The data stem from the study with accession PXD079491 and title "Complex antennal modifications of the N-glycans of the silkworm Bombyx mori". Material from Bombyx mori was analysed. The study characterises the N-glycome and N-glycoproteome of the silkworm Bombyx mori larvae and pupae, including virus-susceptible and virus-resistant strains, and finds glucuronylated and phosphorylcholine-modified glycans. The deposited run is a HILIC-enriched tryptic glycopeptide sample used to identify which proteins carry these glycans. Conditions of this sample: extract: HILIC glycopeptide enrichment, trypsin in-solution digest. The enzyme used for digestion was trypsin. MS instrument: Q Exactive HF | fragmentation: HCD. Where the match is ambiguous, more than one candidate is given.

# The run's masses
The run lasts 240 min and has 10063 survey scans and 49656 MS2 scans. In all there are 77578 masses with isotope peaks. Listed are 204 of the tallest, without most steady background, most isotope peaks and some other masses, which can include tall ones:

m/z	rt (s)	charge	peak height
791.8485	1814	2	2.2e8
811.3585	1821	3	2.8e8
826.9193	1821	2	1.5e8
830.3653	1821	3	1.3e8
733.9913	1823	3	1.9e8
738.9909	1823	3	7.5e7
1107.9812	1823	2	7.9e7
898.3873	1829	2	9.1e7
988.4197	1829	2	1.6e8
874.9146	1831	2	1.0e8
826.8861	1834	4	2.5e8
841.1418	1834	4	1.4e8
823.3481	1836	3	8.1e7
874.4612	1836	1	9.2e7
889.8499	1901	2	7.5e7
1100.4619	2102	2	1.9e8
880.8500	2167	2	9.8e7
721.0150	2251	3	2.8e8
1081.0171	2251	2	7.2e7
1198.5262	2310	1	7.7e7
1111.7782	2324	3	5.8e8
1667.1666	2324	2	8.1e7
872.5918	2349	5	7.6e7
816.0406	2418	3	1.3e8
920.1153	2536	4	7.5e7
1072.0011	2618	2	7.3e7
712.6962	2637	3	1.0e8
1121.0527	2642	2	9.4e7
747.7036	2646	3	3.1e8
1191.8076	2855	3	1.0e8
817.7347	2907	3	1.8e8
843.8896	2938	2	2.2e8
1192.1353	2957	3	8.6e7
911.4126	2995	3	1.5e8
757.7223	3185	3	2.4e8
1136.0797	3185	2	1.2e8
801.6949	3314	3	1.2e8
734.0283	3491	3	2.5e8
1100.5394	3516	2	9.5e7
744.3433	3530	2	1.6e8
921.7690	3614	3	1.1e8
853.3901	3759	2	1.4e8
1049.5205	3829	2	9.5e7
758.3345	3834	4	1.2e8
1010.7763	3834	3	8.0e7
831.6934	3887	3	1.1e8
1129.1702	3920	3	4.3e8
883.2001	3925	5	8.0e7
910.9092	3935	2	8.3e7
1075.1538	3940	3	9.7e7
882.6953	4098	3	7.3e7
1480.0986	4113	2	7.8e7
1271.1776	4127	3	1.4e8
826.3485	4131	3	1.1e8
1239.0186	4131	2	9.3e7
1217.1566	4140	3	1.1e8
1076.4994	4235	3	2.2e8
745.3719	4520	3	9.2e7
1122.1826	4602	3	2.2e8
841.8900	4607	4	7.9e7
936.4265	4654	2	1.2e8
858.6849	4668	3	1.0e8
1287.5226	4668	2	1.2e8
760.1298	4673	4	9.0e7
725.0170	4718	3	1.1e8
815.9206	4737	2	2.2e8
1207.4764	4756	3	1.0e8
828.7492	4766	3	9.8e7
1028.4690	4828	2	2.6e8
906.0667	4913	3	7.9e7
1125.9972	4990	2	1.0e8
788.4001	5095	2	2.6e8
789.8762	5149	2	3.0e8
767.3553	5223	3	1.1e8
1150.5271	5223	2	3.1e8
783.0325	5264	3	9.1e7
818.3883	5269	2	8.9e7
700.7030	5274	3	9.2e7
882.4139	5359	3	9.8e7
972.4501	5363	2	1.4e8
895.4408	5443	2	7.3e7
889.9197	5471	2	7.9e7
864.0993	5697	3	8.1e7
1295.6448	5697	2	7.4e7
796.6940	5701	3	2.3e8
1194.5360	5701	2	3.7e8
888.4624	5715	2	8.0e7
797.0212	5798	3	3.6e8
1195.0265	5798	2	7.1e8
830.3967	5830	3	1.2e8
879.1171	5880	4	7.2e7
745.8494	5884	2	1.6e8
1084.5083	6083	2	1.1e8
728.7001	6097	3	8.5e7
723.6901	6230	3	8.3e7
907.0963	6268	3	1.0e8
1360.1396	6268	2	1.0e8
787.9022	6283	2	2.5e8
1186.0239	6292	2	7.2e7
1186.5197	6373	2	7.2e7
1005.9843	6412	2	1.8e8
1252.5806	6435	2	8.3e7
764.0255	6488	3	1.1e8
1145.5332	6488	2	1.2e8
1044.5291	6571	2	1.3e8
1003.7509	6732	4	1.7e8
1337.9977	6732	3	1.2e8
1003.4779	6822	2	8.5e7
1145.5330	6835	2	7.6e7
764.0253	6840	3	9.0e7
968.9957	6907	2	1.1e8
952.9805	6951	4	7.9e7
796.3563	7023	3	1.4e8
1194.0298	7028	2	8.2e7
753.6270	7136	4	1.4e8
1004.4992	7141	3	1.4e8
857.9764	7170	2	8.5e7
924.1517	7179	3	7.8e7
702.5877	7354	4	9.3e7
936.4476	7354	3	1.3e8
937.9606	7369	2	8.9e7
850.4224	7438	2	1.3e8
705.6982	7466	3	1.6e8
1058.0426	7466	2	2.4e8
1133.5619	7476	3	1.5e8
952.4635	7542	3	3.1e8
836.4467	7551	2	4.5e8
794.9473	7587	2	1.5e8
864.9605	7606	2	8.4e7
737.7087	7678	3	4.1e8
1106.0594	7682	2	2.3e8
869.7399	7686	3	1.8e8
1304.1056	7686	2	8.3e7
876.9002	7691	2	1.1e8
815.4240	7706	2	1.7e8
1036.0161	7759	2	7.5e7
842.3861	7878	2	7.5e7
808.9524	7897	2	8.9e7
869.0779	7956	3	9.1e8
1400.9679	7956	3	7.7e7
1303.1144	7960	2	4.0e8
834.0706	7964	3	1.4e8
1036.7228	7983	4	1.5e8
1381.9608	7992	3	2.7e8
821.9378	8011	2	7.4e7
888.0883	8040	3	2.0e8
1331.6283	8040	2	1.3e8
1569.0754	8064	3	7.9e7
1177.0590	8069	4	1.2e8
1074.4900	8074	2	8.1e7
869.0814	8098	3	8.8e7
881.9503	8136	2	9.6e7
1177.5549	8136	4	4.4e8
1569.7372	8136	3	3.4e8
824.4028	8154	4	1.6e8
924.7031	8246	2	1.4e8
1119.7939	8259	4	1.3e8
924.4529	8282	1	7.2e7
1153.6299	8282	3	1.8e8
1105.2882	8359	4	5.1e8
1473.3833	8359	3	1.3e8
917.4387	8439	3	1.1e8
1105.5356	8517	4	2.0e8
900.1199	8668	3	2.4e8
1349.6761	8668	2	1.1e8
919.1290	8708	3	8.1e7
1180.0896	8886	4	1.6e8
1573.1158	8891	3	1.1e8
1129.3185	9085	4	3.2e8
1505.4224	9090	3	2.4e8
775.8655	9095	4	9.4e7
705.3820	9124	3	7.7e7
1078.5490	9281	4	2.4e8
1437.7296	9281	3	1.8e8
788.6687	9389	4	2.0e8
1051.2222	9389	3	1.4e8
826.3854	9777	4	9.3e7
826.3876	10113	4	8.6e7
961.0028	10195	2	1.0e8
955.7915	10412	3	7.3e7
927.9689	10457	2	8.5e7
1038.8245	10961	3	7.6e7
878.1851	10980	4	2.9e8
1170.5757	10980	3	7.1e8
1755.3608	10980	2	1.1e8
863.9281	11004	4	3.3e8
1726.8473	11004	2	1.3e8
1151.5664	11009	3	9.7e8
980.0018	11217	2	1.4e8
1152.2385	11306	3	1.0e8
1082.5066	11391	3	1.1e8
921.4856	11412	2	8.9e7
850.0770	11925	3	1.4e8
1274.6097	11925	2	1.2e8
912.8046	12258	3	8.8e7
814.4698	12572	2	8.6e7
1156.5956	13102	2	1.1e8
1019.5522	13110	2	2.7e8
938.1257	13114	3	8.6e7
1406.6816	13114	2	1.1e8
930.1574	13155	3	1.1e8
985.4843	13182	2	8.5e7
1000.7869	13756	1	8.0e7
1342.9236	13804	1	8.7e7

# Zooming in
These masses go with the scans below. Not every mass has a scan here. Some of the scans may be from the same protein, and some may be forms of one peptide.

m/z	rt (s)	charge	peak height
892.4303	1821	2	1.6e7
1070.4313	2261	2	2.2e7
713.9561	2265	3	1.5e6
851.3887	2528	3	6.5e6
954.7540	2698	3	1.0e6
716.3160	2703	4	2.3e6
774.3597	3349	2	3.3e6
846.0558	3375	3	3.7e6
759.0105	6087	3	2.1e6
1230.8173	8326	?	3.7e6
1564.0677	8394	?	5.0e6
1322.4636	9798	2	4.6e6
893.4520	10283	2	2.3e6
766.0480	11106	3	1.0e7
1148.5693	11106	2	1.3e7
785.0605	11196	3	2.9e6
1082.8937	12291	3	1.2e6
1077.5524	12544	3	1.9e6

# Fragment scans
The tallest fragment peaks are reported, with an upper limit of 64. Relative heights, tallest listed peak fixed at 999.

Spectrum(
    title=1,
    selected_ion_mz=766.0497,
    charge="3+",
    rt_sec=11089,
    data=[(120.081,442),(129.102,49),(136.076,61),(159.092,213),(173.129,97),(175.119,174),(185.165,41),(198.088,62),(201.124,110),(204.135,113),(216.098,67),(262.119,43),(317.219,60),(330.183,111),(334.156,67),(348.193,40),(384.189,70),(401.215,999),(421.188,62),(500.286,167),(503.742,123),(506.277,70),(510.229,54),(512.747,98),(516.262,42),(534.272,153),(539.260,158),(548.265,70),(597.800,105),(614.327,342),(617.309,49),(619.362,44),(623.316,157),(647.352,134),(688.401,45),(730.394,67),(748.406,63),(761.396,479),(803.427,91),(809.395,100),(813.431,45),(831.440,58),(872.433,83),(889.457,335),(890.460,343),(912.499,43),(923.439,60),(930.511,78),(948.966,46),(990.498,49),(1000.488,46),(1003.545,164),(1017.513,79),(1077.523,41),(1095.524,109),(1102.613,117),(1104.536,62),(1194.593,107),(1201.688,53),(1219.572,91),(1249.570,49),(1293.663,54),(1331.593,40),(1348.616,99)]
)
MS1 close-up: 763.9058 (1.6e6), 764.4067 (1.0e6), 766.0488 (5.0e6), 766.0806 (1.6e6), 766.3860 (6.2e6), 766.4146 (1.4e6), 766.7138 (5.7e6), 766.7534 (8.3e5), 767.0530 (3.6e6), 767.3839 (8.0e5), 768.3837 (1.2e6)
What each peak is: y1 = 175.119 | y3 = 401.215 | y4 = 500.286 | y5 = 614.327 | y6 = 761.396 | y7 = 889.457 | y8 = 1017.513 | y9 = 1104.536 | y10 = 1219.572 | y11 = 1348.616 | b2 = 201.124 | b3 = 348.193 | b4 = 534.272 | b5 = 647.352 | b6 = 748.406 | y3-NH3 = 384.189 | y7-NH3 = 872.433 | y8-NH3 = 1000.488 | y11-NH3 = 1331.593 | b3-H2O = 330.183 | b4-H2O = 516.262 | b6-H2O = 730.394 | b7-H2O = 831.440 | b8-H2O = 930.511 | a2 = 173.129 | a4 = 506.277 | a5 = 619.362 | int(SQ-H2O) = 198.088 | int(SQ) = 216.098 | int(FN) = 262.119 | int(FW) = 334.156 | int(SFW) = 421.188 | imm F = 120.081 | imm W = 159.092 | y7 iso1 = 890.460
Call: LSFWLTTVEDSQQFNVPER, 0.99
Source protein: Collagen IV NC1 domain-containing protein (692625, A0A8R2M9X2)

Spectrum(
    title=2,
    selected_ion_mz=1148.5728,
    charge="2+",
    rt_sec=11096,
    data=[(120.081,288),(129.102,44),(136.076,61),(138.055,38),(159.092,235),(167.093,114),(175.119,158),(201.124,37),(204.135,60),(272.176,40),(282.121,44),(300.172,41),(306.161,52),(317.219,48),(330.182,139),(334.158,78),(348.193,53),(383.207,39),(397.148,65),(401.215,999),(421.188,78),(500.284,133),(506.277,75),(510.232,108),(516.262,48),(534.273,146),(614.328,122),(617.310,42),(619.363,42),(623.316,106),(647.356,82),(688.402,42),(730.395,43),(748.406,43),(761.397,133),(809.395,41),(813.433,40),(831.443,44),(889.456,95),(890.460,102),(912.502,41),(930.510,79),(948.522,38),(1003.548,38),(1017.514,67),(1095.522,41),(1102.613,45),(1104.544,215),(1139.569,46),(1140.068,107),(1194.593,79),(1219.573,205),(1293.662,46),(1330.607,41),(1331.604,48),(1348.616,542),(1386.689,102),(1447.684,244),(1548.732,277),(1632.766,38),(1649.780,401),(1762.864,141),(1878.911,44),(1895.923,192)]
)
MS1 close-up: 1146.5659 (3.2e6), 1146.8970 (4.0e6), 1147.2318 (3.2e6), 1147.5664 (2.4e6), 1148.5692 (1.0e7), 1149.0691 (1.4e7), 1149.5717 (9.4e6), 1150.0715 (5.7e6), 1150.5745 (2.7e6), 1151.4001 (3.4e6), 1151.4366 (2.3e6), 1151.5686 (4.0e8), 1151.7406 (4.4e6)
Same neutral mass as scan 1, at another charge and at about the same time. The peaks in common include that scan's y4, y5, y6, y7, y8, y9, y10 and y11.
What each peak is: y1 = 175.119 | y3 = 401.215 | y4 = 500.284 | y5 = 614.328 | y6 = 761.397 | y7 = 889.456 | y8 = 1017.514 | y9 = 1104.544 | y10 = 1219.573 | y11 = 1348.616 | y12 = 1447.684 | y13 = 1548.732 | y14 = 1649.780 | y15 = 1762.864 | b2 = 201.124 | b3 = 348.193 | b4 = 534.273 | b5 = 647.356 | b6 = 748.406 | b8 = 948.522 | b16 = 1895.923 | y3-H2O = 383.207 | y11-H2O = 1330.607 | y14-NH3 = 1632.766 | b3-H2O = 330.182 | b4-H2O = 516.262 | b6-H2O = 730.395 | b7-H2O = 831.443 | b8-H2O = 930.510 | b16-NH3 = 1878.911 | a4 = 506.277 | a5 = 619.363 | precursor-H2O 2+ = 1139.569 | int(WL-CO) = 272.176 | int(WL) = 300.172 | int(FW-CO) = 306.161 | int(FW) = 334.158 | int(SFW) = 421.188 | imm F = 120.081 | imm W = 159.092 | y7 iso1 = 890.460 | precursor-H2O 2+ iso1 = 1140.068 | y11-H2O iso1 = 1331.604
Call: LSFWLTTVEDSQQFNVPER, 0.99
Source protein: Collagen IV NC1 domain-containing protein (692625, A0A8R2M9X2)

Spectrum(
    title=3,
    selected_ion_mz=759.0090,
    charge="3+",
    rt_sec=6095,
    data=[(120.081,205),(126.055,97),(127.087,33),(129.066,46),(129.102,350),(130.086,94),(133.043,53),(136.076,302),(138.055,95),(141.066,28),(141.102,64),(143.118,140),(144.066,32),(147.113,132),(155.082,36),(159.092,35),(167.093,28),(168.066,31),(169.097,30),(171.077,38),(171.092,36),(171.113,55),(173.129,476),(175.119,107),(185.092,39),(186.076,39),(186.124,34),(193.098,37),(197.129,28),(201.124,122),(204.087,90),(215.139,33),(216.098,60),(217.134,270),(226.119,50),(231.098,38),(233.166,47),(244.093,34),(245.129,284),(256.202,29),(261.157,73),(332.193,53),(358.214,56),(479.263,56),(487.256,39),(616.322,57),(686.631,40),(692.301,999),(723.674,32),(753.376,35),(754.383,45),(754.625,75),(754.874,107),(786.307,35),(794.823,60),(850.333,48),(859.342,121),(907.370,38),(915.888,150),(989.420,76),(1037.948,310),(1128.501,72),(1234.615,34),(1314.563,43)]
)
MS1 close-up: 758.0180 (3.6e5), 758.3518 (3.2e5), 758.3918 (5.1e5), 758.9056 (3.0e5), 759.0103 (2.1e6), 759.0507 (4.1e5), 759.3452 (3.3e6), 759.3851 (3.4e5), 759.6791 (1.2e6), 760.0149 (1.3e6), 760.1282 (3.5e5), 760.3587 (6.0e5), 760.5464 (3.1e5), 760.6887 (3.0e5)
What each peak is: y1 = 147.113 | y2 = 261.157 | y3 = 332.193 | y4 = 479.263 | y5 = 616.322 | y6 = 753.376 | y10 = 1128.501 | y12 = 1314.563 | y14 2+ = 794.823 | y15 2+ = 859.342 | y16 2+ = 915.888 | y17 2+ = 989.420 | y18 2+ = 1037.948 | y18 3+ = 692.301 | b2 = 201.124 | y1-H2O = 129.102 | y1-NH3 = 130.086 | y14-NH3 2+ = 786.307 | y15-H2O 2+ = 850.333 | y16-NH3 2+ = 907.370 | a2 = 173.129 | int(GGT) = 216.098 | int(GEG) = 244.093 | int(IPF) = 358.214 | int(PFIE) = 487.256 | imm F = 120.081 | imm C(cam) = 133.043
Call: SIPFIEC(cam)NGEGGTC(cam)HHFANK, 0.99
Source protein: Collagen IV NC1 domain-containing protein (692625, A0A8R2M9X2)

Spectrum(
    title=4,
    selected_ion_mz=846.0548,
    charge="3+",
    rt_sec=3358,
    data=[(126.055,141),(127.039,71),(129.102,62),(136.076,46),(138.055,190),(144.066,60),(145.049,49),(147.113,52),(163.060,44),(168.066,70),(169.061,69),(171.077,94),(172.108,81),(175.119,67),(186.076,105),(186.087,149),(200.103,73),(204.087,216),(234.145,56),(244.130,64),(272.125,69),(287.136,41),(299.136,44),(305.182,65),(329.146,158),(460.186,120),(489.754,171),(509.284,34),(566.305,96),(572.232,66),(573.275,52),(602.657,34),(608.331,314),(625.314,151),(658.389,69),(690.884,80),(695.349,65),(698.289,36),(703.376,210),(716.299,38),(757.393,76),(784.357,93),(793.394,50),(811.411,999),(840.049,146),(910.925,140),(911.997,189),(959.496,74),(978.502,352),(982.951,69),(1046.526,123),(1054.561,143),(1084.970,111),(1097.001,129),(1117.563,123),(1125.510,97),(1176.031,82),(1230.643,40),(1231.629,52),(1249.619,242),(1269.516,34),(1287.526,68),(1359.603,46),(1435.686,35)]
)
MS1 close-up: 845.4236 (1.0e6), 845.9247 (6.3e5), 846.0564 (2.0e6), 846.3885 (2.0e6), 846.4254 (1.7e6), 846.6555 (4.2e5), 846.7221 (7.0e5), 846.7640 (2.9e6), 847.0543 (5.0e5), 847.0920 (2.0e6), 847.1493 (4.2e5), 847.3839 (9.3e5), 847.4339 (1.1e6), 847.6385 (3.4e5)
What each peak is: y1 = 147.113 | y5 = 509.284 | y6 = 566.305 | y7 = 695.349 | y10 = 978.502 | y10 2+ = 489.754 | y13 = 1249.619 | y13 2+ = 625.314 | y15 = 1435.686 | y19 2+ = 910.925 | y21 2+ = 982.951 | y23 2+ = 1097.001 | y24 2+ = 1125.510 | y25 2+ = 1176.031 | y25 3+ = 784.357 | b2 = 186.087 | b3 = 287.136 | b8 = 716.299 | b14 = 1287.526 | y1-H2O = 129.102 | b2-NH3 = 169.061 | b8-H2O = 698.289 | b14-H2O = 1269.516 | precursor-H2O 3+ = 840.049 | int(P(ox)GT) = 272.125 | int(GTP(ox)G) = 329.146 | int(P(ox)GSQGE) = 572.232
Call: GQTGPMGSP(ox)GSQGEP(ox)GTP(ox)GIEGPAGHK, 0.35
Source protein: Collagen IV NC1 domain-containing protein (692625, A0A8R2M9X2), if the peptide is right

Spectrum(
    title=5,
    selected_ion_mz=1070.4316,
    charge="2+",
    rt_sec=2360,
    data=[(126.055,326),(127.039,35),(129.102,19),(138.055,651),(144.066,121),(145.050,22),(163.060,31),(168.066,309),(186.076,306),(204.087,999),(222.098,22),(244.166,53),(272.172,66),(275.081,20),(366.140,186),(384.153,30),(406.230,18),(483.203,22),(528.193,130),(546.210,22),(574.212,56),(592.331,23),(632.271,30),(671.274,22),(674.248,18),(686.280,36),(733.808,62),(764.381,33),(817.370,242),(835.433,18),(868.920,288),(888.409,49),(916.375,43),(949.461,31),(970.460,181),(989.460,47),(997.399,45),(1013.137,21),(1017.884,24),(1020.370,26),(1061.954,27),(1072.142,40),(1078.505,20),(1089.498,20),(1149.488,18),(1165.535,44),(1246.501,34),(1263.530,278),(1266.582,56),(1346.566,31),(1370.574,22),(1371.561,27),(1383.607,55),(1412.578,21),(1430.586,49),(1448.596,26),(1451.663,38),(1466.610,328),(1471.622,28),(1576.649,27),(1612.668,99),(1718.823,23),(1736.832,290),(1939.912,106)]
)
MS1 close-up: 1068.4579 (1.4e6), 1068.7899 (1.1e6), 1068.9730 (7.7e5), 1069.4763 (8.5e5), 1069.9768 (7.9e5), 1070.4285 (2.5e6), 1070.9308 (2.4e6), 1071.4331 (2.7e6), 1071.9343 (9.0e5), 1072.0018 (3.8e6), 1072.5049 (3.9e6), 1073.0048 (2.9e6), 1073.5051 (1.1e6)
What each peak is: y2 = 244.166 | y7 = 817.370 | y8 = 888.409 | y9 = 989.460 | y10 = 1149.488 | b2 = 275.081 | b9 = 1020.370 | y1-H2O = 129.102 | ox HexNAc fragment = 138.055 | ox HexNAc fragment = 144.066 | ox HexNAc-2H2O = 168.066 | ox HexNAc-H2O = 186.076 | ox HexNAc = 204.087 | ox HexHexNAc = 366.140 | ox Hex2HexNAc = 528.193 | Y0 2+ = 632.271 | Y1 2+ = 733.808 | Y3 2+ = 916.375 | Y4 2+ = 997.399 | Y0 = 1263.530 | Y1 = 1466.610 | Y1+Fuc = 1612.668 | int(PGC(cam)C(cam)V) = 574.212
Call: N(HexNAc2Hex2Fuc1)C(cam)TAPGC(cam)C(cam)VPK, 0.90
Source protein: Collagen IV NC1 domain-containing protein (692625, A0A8R2M9X2)

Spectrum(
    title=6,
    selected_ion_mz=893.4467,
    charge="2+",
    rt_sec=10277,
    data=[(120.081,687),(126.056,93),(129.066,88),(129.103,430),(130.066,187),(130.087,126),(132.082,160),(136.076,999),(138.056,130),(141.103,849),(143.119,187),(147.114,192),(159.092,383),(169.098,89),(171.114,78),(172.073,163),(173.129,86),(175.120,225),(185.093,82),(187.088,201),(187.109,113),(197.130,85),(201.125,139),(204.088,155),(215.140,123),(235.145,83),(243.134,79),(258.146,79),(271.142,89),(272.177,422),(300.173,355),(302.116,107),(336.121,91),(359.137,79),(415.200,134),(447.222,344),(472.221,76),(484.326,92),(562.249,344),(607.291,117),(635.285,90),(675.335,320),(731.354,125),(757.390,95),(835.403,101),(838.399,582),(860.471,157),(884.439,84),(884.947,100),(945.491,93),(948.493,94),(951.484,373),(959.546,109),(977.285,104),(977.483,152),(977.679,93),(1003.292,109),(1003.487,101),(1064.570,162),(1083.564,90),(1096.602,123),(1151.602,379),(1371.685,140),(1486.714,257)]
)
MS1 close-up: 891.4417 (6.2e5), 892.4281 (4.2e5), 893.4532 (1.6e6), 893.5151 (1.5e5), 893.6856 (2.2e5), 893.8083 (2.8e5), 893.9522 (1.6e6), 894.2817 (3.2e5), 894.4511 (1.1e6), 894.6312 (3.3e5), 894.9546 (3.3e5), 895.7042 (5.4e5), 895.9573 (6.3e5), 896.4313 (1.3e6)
What each peak is: y1 = 147.114 | y4 = 447.222 | y5 = 562.249 | y6 = 675.335 | y7 = 838.399 | y8 = 951.484 | y9 = 1064.570 | y10 = 1151.602 | y12 = 1371.685 | y13 = 1486.714 | b2 = 300.173 | b3 = 415.200 | b4 = 472.221 | b5 = 635.285 | b7 = 835.403 | b8 = 948.493 | y1-H2O = 129.103 | y1-NH3 = 130.087 | y2-H2O = 258.146 | a2 = 272.177 | a5 = 607.291 | precursor-H2O 2+ = 884.439 | int(GN) = 172.073 | int(SL-CO) = 173.129 | int(SL) = 201.125 | int(WD) = 302.116 | int(DGY) = 336.121 | int(WDG) = 359.137 | imm Y = 136.076 | imm W = 159.092 | precursor-H2O 2+ iso1 = 884.947
Call: LWDGYSLLYIDGNEK, 0.99
Source protein: Collagen IV NC1 domain-containing protein (692625, A0A8R2M9X2)

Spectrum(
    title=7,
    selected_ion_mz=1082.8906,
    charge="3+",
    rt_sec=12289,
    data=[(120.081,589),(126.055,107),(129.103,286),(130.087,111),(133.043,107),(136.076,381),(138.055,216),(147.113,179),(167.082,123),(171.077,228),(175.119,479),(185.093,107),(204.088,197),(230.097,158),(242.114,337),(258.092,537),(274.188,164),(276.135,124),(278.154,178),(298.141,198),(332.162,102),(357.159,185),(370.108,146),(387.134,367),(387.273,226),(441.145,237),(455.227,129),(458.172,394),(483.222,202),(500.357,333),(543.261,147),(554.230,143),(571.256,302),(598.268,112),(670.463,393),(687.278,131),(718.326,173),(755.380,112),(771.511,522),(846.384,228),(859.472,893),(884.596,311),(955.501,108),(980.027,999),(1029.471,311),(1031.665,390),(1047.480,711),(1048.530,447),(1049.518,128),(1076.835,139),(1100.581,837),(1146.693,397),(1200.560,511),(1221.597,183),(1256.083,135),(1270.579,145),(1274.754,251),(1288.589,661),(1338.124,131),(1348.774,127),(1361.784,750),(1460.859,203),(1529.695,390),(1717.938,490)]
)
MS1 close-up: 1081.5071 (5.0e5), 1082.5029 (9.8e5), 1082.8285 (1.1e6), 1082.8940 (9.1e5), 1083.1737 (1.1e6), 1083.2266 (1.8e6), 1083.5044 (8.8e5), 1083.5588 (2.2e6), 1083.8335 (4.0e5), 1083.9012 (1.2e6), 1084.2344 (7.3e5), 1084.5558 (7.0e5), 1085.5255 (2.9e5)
What each peak is: y1 = 175.119 | y2 = 274.188 | y3 = 387.273 | y4 = 500.357 | y6 = 670.463 | y7 = 771.511 | y8 = 884.596 | y9 = 1031.665 | y10 = 1146.693 | y11 = 1274.754 | y12 = 1361.784 | y13 = 1460.859 | y15 = 1717.938 | y15 2+ = 859.472 | y18 2+ = 980.027 | y21 2+ = 1100.581 | b11 = 1047.480 | b14 = 1288.589 | b17 = 1529.695 | b11-H2O = 1029.471 | b14-H2O = 1270.579 | int(P(ox)G) = 171.077 | int(AP(ox)) = 185.093 | int(PC(cam)-CO) = 230.097 | int(P(ox)GA) = 242.114 | int(PC(cam)) = 258.092 | int(PC(cam)V) = 357.159 | int(P(ox)GAP(ox)GA) = 483.222 | int(P(ox)GAPC(cam)V) = 598.268 | int(PC(cam)VSQD) = 687.278 | imm F = 120.081 | imm C(cam) = 133.043
Call: GEIGM(ox)TGQSGLP(ox)GAP(ox)GAPC(cam)VSQDFLTGILLVR, 0.40
Source protein: Collagen IV NC1 domain-containing protein (692625, A0A8R2M9X2), if the peptide is right

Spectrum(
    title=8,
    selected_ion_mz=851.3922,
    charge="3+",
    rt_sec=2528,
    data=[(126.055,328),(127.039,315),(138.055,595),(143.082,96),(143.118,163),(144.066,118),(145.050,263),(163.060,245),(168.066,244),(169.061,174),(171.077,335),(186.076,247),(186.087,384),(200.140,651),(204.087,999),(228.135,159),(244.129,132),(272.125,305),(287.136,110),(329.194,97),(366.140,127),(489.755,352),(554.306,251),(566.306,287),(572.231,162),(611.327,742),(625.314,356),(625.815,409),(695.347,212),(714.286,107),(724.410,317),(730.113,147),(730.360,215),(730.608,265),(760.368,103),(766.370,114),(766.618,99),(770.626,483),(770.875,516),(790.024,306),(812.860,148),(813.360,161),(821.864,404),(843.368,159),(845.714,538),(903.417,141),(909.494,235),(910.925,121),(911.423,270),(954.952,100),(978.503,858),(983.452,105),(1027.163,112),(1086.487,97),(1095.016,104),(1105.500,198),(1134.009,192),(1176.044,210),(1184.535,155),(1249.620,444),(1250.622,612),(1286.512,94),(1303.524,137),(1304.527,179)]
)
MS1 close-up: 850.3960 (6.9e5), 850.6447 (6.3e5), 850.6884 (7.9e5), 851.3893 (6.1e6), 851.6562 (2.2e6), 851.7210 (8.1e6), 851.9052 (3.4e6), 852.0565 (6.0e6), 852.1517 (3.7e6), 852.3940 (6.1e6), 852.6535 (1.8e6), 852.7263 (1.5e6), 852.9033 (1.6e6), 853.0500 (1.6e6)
What each peak is: y6 = 566.306 | y7 = 695.347 | y10 = 978.503 | y10 2+ = 489.755 | y13 = 1249.620 | y13 2+ = 625.314 | y19 2+ = 910.925 | b2 = 186.087 | b3 = 287.136 | b14 = 1303.524 | b2-NH3 = 169.061 | b8-H2O = 714.286 | precursor-NH3 3+ = 845.714 | int(P(ox)GT) = 272.125 | int(P(ox)GSQGE) = 572.231 | y13 2+ iso1 = 625.815 | y13 iso1 = 1250.622 | b14 iso1 = 1304.527
Call: GQTGPM(ox)GSP(ox)GSQGEP(ox)GTP(ox)GIEGPAGHK, 0.30 or GQTGP(ox)MGSP(ox)GSQGEP(ox)GTP(ox)GIEGPAGHK, 0.05
The fragments leave the site open.
Source protein: Collagen IV NC1 domain-containing protein (692625, A0A8R2M9X2), if the peptide is right

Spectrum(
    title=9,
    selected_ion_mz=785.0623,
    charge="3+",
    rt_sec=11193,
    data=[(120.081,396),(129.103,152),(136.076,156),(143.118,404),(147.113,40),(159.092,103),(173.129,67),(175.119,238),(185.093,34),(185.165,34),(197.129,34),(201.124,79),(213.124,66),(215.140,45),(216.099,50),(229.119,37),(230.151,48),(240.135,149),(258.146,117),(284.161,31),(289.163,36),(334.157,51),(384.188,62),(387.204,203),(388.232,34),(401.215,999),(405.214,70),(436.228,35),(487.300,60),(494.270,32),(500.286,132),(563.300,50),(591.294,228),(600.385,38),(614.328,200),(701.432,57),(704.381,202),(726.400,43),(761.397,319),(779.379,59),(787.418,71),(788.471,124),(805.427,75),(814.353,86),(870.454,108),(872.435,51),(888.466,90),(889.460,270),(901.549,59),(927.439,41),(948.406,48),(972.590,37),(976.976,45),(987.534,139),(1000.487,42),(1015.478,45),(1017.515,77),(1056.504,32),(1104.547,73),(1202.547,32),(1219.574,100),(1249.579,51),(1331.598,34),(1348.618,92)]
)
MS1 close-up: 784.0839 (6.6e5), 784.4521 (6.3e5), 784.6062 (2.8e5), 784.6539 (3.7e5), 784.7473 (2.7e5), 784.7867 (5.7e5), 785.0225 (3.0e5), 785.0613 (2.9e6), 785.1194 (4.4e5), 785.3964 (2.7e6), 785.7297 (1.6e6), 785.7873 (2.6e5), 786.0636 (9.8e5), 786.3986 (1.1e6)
Compared with scan 2, the neutral mass is about 57.03 Da heavier. Recurring here: that scan's y4, y5, y6, y7, y8, y9, y10 and y11. Moved by the same mass: that scan's b4 to 591.294, b5 to 704.381, b6 to 805.427.
What each peak is: y1 = 175.119 | y3 = 401.215 | y4 = 500.286 | y5 = 614.328 | y6 = 761.397 | y7 = 889.460 | y8 = 1017.515 | y9 = 1104.547 | y10 = 1219.574 | y11 = 1348.618 | b2 = 258.146 | b3 = 405.214 | b4 = 591.294 | b5 = 704.381 | b6 = 805.427 | y3-NH3 = 384.188 | y7-NH3 = 872.435 | y7-H2O 2+ = 436.228 | y8-NH3 = 1000.487 | y10-NH3 = 1202.547 | y11-NH3 = 1331.598 | b2-H2O = 240.135 | b3-H2O = 387.204 | b6-H2O = 787.418 | b7-H2O = 888.466 | b8-H2O = 987.534 | a1 = 143.118 | a2 = 230.151 | a4 = 563.300 | precursor-NH3 3+ = 779.379 | int(TV-CO) = 173.129 | int(VP) = 197.129 | int(TV) = 201.124 | int(LT) = 215.140 | int(SQ) = 216.099 | int(VE) = 229.119 | int(FW) = 334.157 | imm F = 120.081 | imm W = 159.092
Call: (cam)-LSFWLTTVEDSQQFNVPER, 0.70
Source protein: Collagen IV NC1 domain-containing protein (692625, A0A8R2M9X2), if the peptide is right

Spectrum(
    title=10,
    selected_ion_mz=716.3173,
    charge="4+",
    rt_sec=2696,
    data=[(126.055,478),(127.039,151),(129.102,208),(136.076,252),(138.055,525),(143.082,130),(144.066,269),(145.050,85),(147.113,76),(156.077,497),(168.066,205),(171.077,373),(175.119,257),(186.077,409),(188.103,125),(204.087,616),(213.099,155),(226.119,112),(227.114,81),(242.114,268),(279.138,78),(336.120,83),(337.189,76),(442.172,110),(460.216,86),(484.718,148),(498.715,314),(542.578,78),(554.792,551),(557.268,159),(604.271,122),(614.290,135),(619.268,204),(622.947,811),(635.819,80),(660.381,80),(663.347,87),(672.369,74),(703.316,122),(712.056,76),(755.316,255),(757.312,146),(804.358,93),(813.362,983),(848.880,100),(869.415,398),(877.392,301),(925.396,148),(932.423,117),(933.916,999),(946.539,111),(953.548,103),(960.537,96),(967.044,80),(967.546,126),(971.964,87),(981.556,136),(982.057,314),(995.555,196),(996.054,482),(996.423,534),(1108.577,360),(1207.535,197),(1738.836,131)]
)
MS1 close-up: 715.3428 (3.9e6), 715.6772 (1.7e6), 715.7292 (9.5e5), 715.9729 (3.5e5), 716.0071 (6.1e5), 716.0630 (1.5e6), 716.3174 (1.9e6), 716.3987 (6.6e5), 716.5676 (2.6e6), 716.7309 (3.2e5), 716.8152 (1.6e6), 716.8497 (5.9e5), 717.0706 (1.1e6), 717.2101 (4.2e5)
What each peak is: y1 = 175.119 | y4 = 460.216 | y5 = 557.268 | y5 2+ = 279.138 | y6 = 614.290 | y9 = 869.415 | y16 2+ = 813.362 | y16 3+ = 542.578 | y17 2+ = 848.880 | y18 2+ = 877.392 | y19 2+ = 933.916 | y19 3+ = 622.947 | y22 3+ = 703.316 | b8 = 755.316 | b11 = 996.423 | b11 2+ = 498.715 | b14 2+ = 619.268 | y16-H2O 2+ = 804.358 | b11-CH4SO = 932.423 | precursor-NH3 4+ = 712.056 | int(P(ox)G-CO) = 143.082 | int(P(ox)G) = 171.077 | int(P(ox)GA) = 242.114
Call: GADGM(ox)HGLP(ox)GAP(ox)GAP(ox)GERGEDGPTGPP(ox)GDR, 0.40
Source protein: Collagen IV NC1 domain-containing protein (692625, A0A8R2M9X2), if the peptide is right

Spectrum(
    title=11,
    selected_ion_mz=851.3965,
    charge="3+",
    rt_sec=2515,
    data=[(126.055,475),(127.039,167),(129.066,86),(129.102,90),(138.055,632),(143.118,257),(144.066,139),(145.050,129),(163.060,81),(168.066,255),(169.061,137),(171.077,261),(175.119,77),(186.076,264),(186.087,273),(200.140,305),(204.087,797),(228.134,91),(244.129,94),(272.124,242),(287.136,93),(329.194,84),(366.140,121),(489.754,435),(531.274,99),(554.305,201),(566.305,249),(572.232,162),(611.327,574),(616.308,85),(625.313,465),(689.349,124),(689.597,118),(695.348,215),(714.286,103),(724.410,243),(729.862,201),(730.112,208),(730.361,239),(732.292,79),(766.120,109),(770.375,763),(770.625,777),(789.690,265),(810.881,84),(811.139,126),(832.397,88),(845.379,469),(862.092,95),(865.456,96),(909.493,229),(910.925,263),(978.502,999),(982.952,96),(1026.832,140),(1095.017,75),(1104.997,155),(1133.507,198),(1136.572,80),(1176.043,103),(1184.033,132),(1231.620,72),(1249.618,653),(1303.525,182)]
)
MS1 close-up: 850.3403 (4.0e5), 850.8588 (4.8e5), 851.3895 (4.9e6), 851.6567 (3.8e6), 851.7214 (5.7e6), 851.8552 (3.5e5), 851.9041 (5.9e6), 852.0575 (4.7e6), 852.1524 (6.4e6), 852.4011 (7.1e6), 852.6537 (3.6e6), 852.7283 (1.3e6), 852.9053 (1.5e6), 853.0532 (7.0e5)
What each peak is: y6 = 566.305 | y7 = 695.348 | y9 = 865.456 | y10 = 978.502 | y10 2+ = 489.754 | y12 = 1136.572 | y13 = 1249.618 | y13 2+ = 625.313 | y19 2+ = 910.925 | y21 2+ = 982.952 | y23 2+ = 1104.997 | y24 2+ = 1133.507 | y25 2+ = 1184.033 | y25 3+ = 789.690 | b2 = 186.087 | b3 = 287.136 | b8 = 732.292 | b14 = 1303.525 | y1-H2O = 129.102 | y11-H2O 2+ = 531.274 | y13-H2O 2+ = 616.308 | b2-NH3 = 169.061 | b8-H2O = 714.286 | precursor-H2O 3+ = 845.379 | int(P(ox)GT) = 272.124 | int(P(ox)GSQGE) = 572.232
Call: GQTGPM(ox)GSP(ox)GSQGEP(ox)GTP(ox)GIEGPAGHK, 0.30 or GQTGP(ox)MGSP(ox)GSQGEP(ox)GTP(ox)GIEGPAGHK, 0.05
The fragments leave the site open.
Source protein: Collagen IV NC1 domain-containing protein (692625, A0A8R2M9X2), if the peptide is right

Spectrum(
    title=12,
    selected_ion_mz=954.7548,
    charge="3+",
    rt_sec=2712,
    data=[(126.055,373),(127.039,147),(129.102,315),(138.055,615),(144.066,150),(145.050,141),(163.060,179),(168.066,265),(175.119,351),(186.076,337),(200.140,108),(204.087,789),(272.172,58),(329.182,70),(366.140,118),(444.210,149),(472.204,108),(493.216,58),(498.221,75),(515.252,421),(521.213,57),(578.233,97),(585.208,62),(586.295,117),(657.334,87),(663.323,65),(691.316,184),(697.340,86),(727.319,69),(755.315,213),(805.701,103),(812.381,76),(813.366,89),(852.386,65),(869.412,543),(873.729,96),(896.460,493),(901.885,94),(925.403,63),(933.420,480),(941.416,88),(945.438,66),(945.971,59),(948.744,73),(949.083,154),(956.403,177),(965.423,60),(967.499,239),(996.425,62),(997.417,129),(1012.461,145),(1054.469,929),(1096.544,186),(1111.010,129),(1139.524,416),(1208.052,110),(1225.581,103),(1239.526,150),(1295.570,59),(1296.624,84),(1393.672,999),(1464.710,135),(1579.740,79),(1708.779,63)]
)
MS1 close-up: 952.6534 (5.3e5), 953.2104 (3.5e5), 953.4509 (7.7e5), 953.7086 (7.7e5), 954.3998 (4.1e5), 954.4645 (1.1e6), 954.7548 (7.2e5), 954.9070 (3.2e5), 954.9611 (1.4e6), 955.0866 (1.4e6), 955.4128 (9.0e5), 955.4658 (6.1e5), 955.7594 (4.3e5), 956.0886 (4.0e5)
What each peak is: y1 = 175.119 | y9 = 869.412 | y16 2+ = 813.366 | y22 2+ = 1054.469 | y23 2+ = 1111.010 | y24 2+ = 1139.524 | y25 2+ = 1208.052 | b6 = 585.208 | b8 = 755.315 | b11 = 996.425 | b21 2+ = 997.417 | y9-NH3 = 852.386 | y19-NH3 2+ = 925.403 | b6-CH4SO = 521.213 | b7-CH4SO = 578.233 | b8-CH4SO = 691.316 | a8 = 727.319 | precursor-CH4SO 3+ = 933.420 | precursor-H2O 3+ = 948.744 | precursor-NH3 3+ = 949.083
Call: GADGM(ox)HGLP(ox)GAP(ox)GAP(ox)GERGEDGPTGPP(ox)GDR, 0.35
Source protein: Collagen IV NC1 domain-containing protein (692625, A0A8R2M9X2), if the peptide is right

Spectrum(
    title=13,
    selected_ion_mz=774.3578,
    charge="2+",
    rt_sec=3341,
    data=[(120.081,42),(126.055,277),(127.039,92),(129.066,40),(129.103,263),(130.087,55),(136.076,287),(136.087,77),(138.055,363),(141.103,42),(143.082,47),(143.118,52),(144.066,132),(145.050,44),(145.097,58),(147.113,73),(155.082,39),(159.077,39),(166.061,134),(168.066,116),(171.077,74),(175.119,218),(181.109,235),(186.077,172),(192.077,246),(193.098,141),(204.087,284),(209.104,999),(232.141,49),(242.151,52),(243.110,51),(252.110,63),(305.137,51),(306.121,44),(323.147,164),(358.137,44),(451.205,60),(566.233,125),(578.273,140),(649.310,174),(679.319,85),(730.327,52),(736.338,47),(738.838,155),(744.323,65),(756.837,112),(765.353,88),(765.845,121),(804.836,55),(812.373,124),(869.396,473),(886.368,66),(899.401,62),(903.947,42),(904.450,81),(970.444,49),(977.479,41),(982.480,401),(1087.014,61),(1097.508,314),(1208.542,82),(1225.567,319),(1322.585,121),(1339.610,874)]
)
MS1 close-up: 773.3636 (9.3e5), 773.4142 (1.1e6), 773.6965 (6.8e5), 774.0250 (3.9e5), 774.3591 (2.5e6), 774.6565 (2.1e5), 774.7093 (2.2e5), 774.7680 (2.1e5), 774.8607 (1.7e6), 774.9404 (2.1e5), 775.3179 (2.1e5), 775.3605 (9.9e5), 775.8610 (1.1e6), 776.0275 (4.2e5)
What each peak is: y1 = 175.119 | y5 = 578.273 | y6 = 649.310 | y7 = 812.373 | y8 = 869.396 | y9 = 982.480 | y10 = 1097.508 | y11 = 1225.567 | y12 = 1339.610 | y13 2+ = 738.838 | b2 = 209.104 | b3 = 323.147 | b4 = 451.205 | b5 = 566.233 | b6 = 679.319 | b7 = 736.338 | b8 = 899.401 | b9 = 970.444 | y11-NH3 = 1208.542 | y12-NH3 = 1322.585 | y13-NH3 2+ = 730.327 | b3-H2O = 305.137 | b3-NH3 = 306.121 | a2 = 181.109 | precursor-H2O 2+ = 765.353 | precursor-NH3 2+ = 765.845 | int(AG) = 129.066 | int(NQ) = 243.110 | int(HN) = 252.110 | int(NQD) = 358.137 | imm Y = 136.076
Call: AHNQDLGYAGSC(cam)VR, 0.99
Source protein: Collagen IV NC1 domain-containing protein (692625, A0A8R2M9X2)

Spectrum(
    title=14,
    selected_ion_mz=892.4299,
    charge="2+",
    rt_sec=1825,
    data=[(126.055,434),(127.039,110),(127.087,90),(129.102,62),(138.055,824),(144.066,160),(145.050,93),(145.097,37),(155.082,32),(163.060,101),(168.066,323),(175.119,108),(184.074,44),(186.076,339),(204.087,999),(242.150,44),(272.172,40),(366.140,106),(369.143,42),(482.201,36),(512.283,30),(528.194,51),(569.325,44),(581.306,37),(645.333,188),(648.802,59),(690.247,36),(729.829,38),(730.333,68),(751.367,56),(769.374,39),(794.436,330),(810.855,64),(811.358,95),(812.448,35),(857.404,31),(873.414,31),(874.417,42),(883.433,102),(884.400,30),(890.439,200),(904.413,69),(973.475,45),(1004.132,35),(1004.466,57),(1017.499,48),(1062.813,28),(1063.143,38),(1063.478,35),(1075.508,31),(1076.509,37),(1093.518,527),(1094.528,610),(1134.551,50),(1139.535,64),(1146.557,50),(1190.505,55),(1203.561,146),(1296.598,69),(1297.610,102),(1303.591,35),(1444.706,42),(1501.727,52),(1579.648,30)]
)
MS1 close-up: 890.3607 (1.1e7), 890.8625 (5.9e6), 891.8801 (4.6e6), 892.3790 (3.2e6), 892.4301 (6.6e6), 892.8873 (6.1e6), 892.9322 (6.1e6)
What each peak is: y1 = 175.119 | y6 = 645.333 | y9 = 904.413 | y10 = 1017.499 | y12 = 1203.561 | y14 = 1444.706 | y15 = 1501.727 | y15 2+ = 751.367 | b2 = 155.082 | b6 = 581.306 | b12 = 1139.535 | a2 = 127.087 | precursor-H2O 2+ = 883.433
Call: GPQGP(ox)KGEIGSDGP(ox)KGDR, 0.40
Source protein: Collagen IV NC1 domain-containing protein (692625, A0A8R2M9X2), if the peptide is right

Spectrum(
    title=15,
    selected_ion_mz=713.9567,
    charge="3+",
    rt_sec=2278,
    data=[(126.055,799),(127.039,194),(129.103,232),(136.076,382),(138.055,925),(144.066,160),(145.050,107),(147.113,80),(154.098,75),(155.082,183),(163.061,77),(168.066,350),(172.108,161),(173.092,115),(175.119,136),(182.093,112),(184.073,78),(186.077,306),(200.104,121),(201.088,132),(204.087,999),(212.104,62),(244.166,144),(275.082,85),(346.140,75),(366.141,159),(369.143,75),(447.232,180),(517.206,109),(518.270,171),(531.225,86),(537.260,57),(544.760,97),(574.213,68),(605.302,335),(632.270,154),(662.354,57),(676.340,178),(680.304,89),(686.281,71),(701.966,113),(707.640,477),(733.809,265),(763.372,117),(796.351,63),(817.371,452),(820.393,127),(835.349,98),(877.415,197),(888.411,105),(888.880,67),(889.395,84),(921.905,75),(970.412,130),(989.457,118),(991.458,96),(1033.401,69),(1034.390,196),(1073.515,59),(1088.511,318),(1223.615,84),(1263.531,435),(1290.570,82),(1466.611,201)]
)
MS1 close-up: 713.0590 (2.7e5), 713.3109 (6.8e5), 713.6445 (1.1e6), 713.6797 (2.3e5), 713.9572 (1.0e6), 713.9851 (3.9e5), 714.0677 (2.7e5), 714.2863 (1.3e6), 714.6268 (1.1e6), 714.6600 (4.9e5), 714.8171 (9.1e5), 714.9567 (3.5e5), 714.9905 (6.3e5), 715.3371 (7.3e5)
What each peak is: y1 = 147.113 | y2 = 244.166 | y7 = 817.371 | y8 = 888.411 | y9 = 989.457 | b2 = 275.082 | y1-H2O = 129.103 | ox HexNAc fragment = 138.055 | ox HexNAc fragment = 144.066 | ox HexNAc-2H2O = 168.066 | ox HexNAc-H2O = 186.077 | ox HexNAc = 204.087 | ox HexHexNAc = 366.141 | Y0 2+ = 632.270 | Y1 2+ = 733.809 | Y2 2+ = 835.349 | Y0 = 1263.531 | Y1 = 1466.611 | int(PG) = 155.082 | int(TA) = 173.092 | int(PGC(cam)C(cam)V) = 574.213
Call: NC(cam)TAPGC(cam)C(cam)VPK with an N-glycan of about 876 Da, composition not settled, 0.90
Source protein: Collagen IV NC1 domain-containing protein (692625, A0A8R2M9X2)

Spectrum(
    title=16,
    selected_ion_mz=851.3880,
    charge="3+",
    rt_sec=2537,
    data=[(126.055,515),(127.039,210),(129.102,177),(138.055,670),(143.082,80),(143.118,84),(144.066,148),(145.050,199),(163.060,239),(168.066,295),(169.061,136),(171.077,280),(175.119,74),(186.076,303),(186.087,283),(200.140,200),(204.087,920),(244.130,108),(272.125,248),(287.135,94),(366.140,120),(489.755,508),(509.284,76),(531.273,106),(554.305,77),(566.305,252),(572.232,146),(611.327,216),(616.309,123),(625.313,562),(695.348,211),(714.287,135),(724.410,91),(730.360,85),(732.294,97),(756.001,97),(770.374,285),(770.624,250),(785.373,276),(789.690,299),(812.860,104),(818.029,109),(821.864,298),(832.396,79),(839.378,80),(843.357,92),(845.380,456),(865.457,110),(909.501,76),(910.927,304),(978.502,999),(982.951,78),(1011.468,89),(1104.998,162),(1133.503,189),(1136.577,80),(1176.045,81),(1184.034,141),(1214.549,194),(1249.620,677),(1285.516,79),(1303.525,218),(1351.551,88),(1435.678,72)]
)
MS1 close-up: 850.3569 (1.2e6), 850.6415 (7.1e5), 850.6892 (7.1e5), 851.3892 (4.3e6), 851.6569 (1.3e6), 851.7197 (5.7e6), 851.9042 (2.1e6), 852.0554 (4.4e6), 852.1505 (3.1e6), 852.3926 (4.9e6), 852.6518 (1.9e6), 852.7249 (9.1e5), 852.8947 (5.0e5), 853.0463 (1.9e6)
What each peak is: y5 = 509.284 | y6 = 566.305 | y7 = 695.348 | y9 = 865.457 | y10 = 978.502 | y10 2+ = 489.755 | y12 = 1136.577 | y13 = 1249.620 | y13 2+ = 625.313 | y15 = 1435.678 | y19 2+ = 910.927 | y21 2+ = 982.951 | y23 2+ = 1104.998 | y24 2+ = 1133.503 | y25 2+ = 1184.034 | y25 3+ = 789.690 | b2 = 186.087 | b3 = 287.135 | b8 = 732.294 | b14 = 1303.525 | y1-H2O = 129.102 | y11-H2O 2+ = 531.273 | y13-H2O 2+ = 616.309 | b2-NH3 = 169.061 | b8-H2O = 714.287 | b14-H2O = 1285.516 | precursor-H2O 3+ = 845.380 | int(P(ox)G-CO) = 143.082 | int(P(ox)G) = 171.077 | int(P(ox)GT) = 272.125 | int(P(ox)GSQGE) = 572.232
Call: GQTGPM(ox)GSP(ox)GSQGEP(ox)GTP(ox)GIEGPAGHK, 0.60 or GQTGP(ox)MGSP(ox)GSQGEP(ox)GTP(ox)GIEGPAGHK, 0.10
The fragments leave the site open.
Source protein: Collagen IV NC1 domain-containing protein (692625, A0A8R2M9X2), if the peptide is right

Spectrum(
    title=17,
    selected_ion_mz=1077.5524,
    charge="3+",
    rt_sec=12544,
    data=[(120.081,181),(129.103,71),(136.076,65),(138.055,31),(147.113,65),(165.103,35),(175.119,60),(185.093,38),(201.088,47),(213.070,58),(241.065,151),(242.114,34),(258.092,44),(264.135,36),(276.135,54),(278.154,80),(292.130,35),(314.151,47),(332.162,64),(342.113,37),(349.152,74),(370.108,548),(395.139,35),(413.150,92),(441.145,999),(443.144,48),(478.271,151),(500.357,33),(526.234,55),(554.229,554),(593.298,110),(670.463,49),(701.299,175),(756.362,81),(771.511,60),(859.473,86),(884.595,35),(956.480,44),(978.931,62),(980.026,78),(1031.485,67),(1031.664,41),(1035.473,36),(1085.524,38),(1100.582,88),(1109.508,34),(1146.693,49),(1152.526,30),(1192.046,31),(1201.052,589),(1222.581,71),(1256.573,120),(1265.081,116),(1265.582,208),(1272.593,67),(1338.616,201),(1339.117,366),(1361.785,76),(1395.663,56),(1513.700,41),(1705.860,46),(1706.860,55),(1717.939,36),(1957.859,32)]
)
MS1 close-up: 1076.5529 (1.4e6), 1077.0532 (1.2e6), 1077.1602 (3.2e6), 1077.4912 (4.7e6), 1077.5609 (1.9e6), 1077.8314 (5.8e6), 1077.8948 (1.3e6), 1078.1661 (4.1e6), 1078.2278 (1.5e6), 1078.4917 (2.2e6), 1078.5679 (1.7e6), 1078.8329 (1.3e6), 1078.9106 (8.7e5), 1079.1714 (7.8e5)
What each peak is: y1 = 175.119 | y4 = 500.357 | y6 = 670.463 | y7 = 771.511 | y8 = 884.595 | y9 = 1031.664 | y10 = 1146.693 | y12 = 1361.785 | y15 = 1717.939 | y15 2+ = 859.473 | y18 2+ = 980.026 | y21 2+ = 1100.582 | b11 = 1031.485 | b14 = 1272.593 | b17 = 1513.700 | imm F = 120.081
Call: GEIGMTGQSGLP(ox)GAP(ox)GAPC(cam)VSQDFLTGILLVR, 0.40
Source protein: Collagen IV NC1 domain-containing protein (692625, A0A8R2M9X2), if the peptide is right

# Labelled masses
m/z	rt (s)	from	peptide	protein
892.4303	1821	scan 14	GPQGP(ox)KGEIGSDGP(ox)KGDR (only a guess)	Collagen IV NC1 domain-containing protein (A0A8R2M9X2), if the peptide is right
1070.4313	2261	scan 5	N(HexNAc2Hex2Fuc1)C(cam)TAPGC(cam)C(cam)VPK	Collagen IV NC1 domain-containing protein (A0A8R2M9X2)
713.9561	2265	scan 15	NC(cam)TAPGC(cam)C(cam)VPK carrying about 876 Da of N-glycan of unsettled composition	Collagen IV NC1 domain-containing protein (A0A8R2M9X2)
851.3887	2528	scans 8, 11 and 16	GQTGPM(ox)GSP(ox)GSQGEP(ox)GTP(ox)GIEGPAGHK (uncertain)	Collagen IV NC1 domain-containing protein (A0A8R2M9X2), if the peptide is right
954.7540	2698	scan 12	GADGM(ox)HGLP(ox)GAP(ox)GAP(ox)GERGEDGPTGPP(ox)GDR (only a guess)	Collagen IV NC1 domain-containing protein (A0A8R2M9X2), if the peptide is right
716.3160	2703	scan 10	GADGM(ox)HGLP(ox)GAP(ox)GAP(ox)GERGEDGPTGPP(ox)GDR (only a guess)	Collagen IV NC1 domain-containing protein (A0A8R2M9X2), if the peptide is right
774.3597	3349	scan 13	AHNQDLGYAGSC(cam)VR	Collagen IV NC1 domain-containing protein (A0A8R2M9X2)
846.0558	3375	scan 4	GQTGPMGSP(ox)GSQGEP(ox)GTP(ox)GIEGPAGHK (only a guess)	Collagen IV NC1 domain-containing protein (A0A8R2M9X2), if the peptide is right
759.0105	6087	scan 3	SIPFIEC(cam)NGEGGTC(cam)HHFANK	Collagen IV NC1 domain-containing protein (A0A8R2M9X2)
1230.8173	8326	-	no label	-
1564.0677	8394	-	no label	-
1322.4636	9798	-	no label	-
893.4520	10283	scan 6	LWDGYSLLYIDGNEK	Collagen IV NC1 domain-containing protein (A0A8R2M9X2)
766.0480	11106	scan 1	LSFWLTTVEDSQQFNVPER	Collagen IV NC1 domain-containing protein (A0A8R2M9X2)
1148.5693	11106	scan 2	LSFWLTTVEDSQQFNVPER	Collagen IV NC1 domain-containing protein (A0A8R2M9X2)
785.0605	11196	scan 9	(cam)-LSFWLTTVEDSQQFNVPER (uncertain)	Collagen IV NC1 domain-containing protein (A0A8R2M9X2), if the peptide is right
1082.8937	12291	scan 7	GEIGM(ox)TGQSGLP(ox)GAP(ox)GAPC(cam)VSQDFLTGILLVR (only a guess)	Collagen IV NC1 domain-containing protein (A0A8R2M9X2), if the peptide is right
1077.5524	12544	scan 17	GEIGMTGQSGLP(ox)GAP(ox)GAPC(cam)VSQDFLTGILLVR (only a guess)	Collagen IV NC1 domain-containing protein (A0A8R2M9X2), if the peptide is right

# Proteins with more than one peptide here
- Scans 1, 2, 3, 5, 6, 13 and 15: 5 peptides of Collagen IV NC1 domain-containing protein (692625, A0A8R2M9X2). These scans cover residues 99-109, 1611-1639 and 1752-1790 of its 1813 residues. Scans 4, 7, 8, 9, 10, 11, 12, 14, 16 and 17 may belong here too.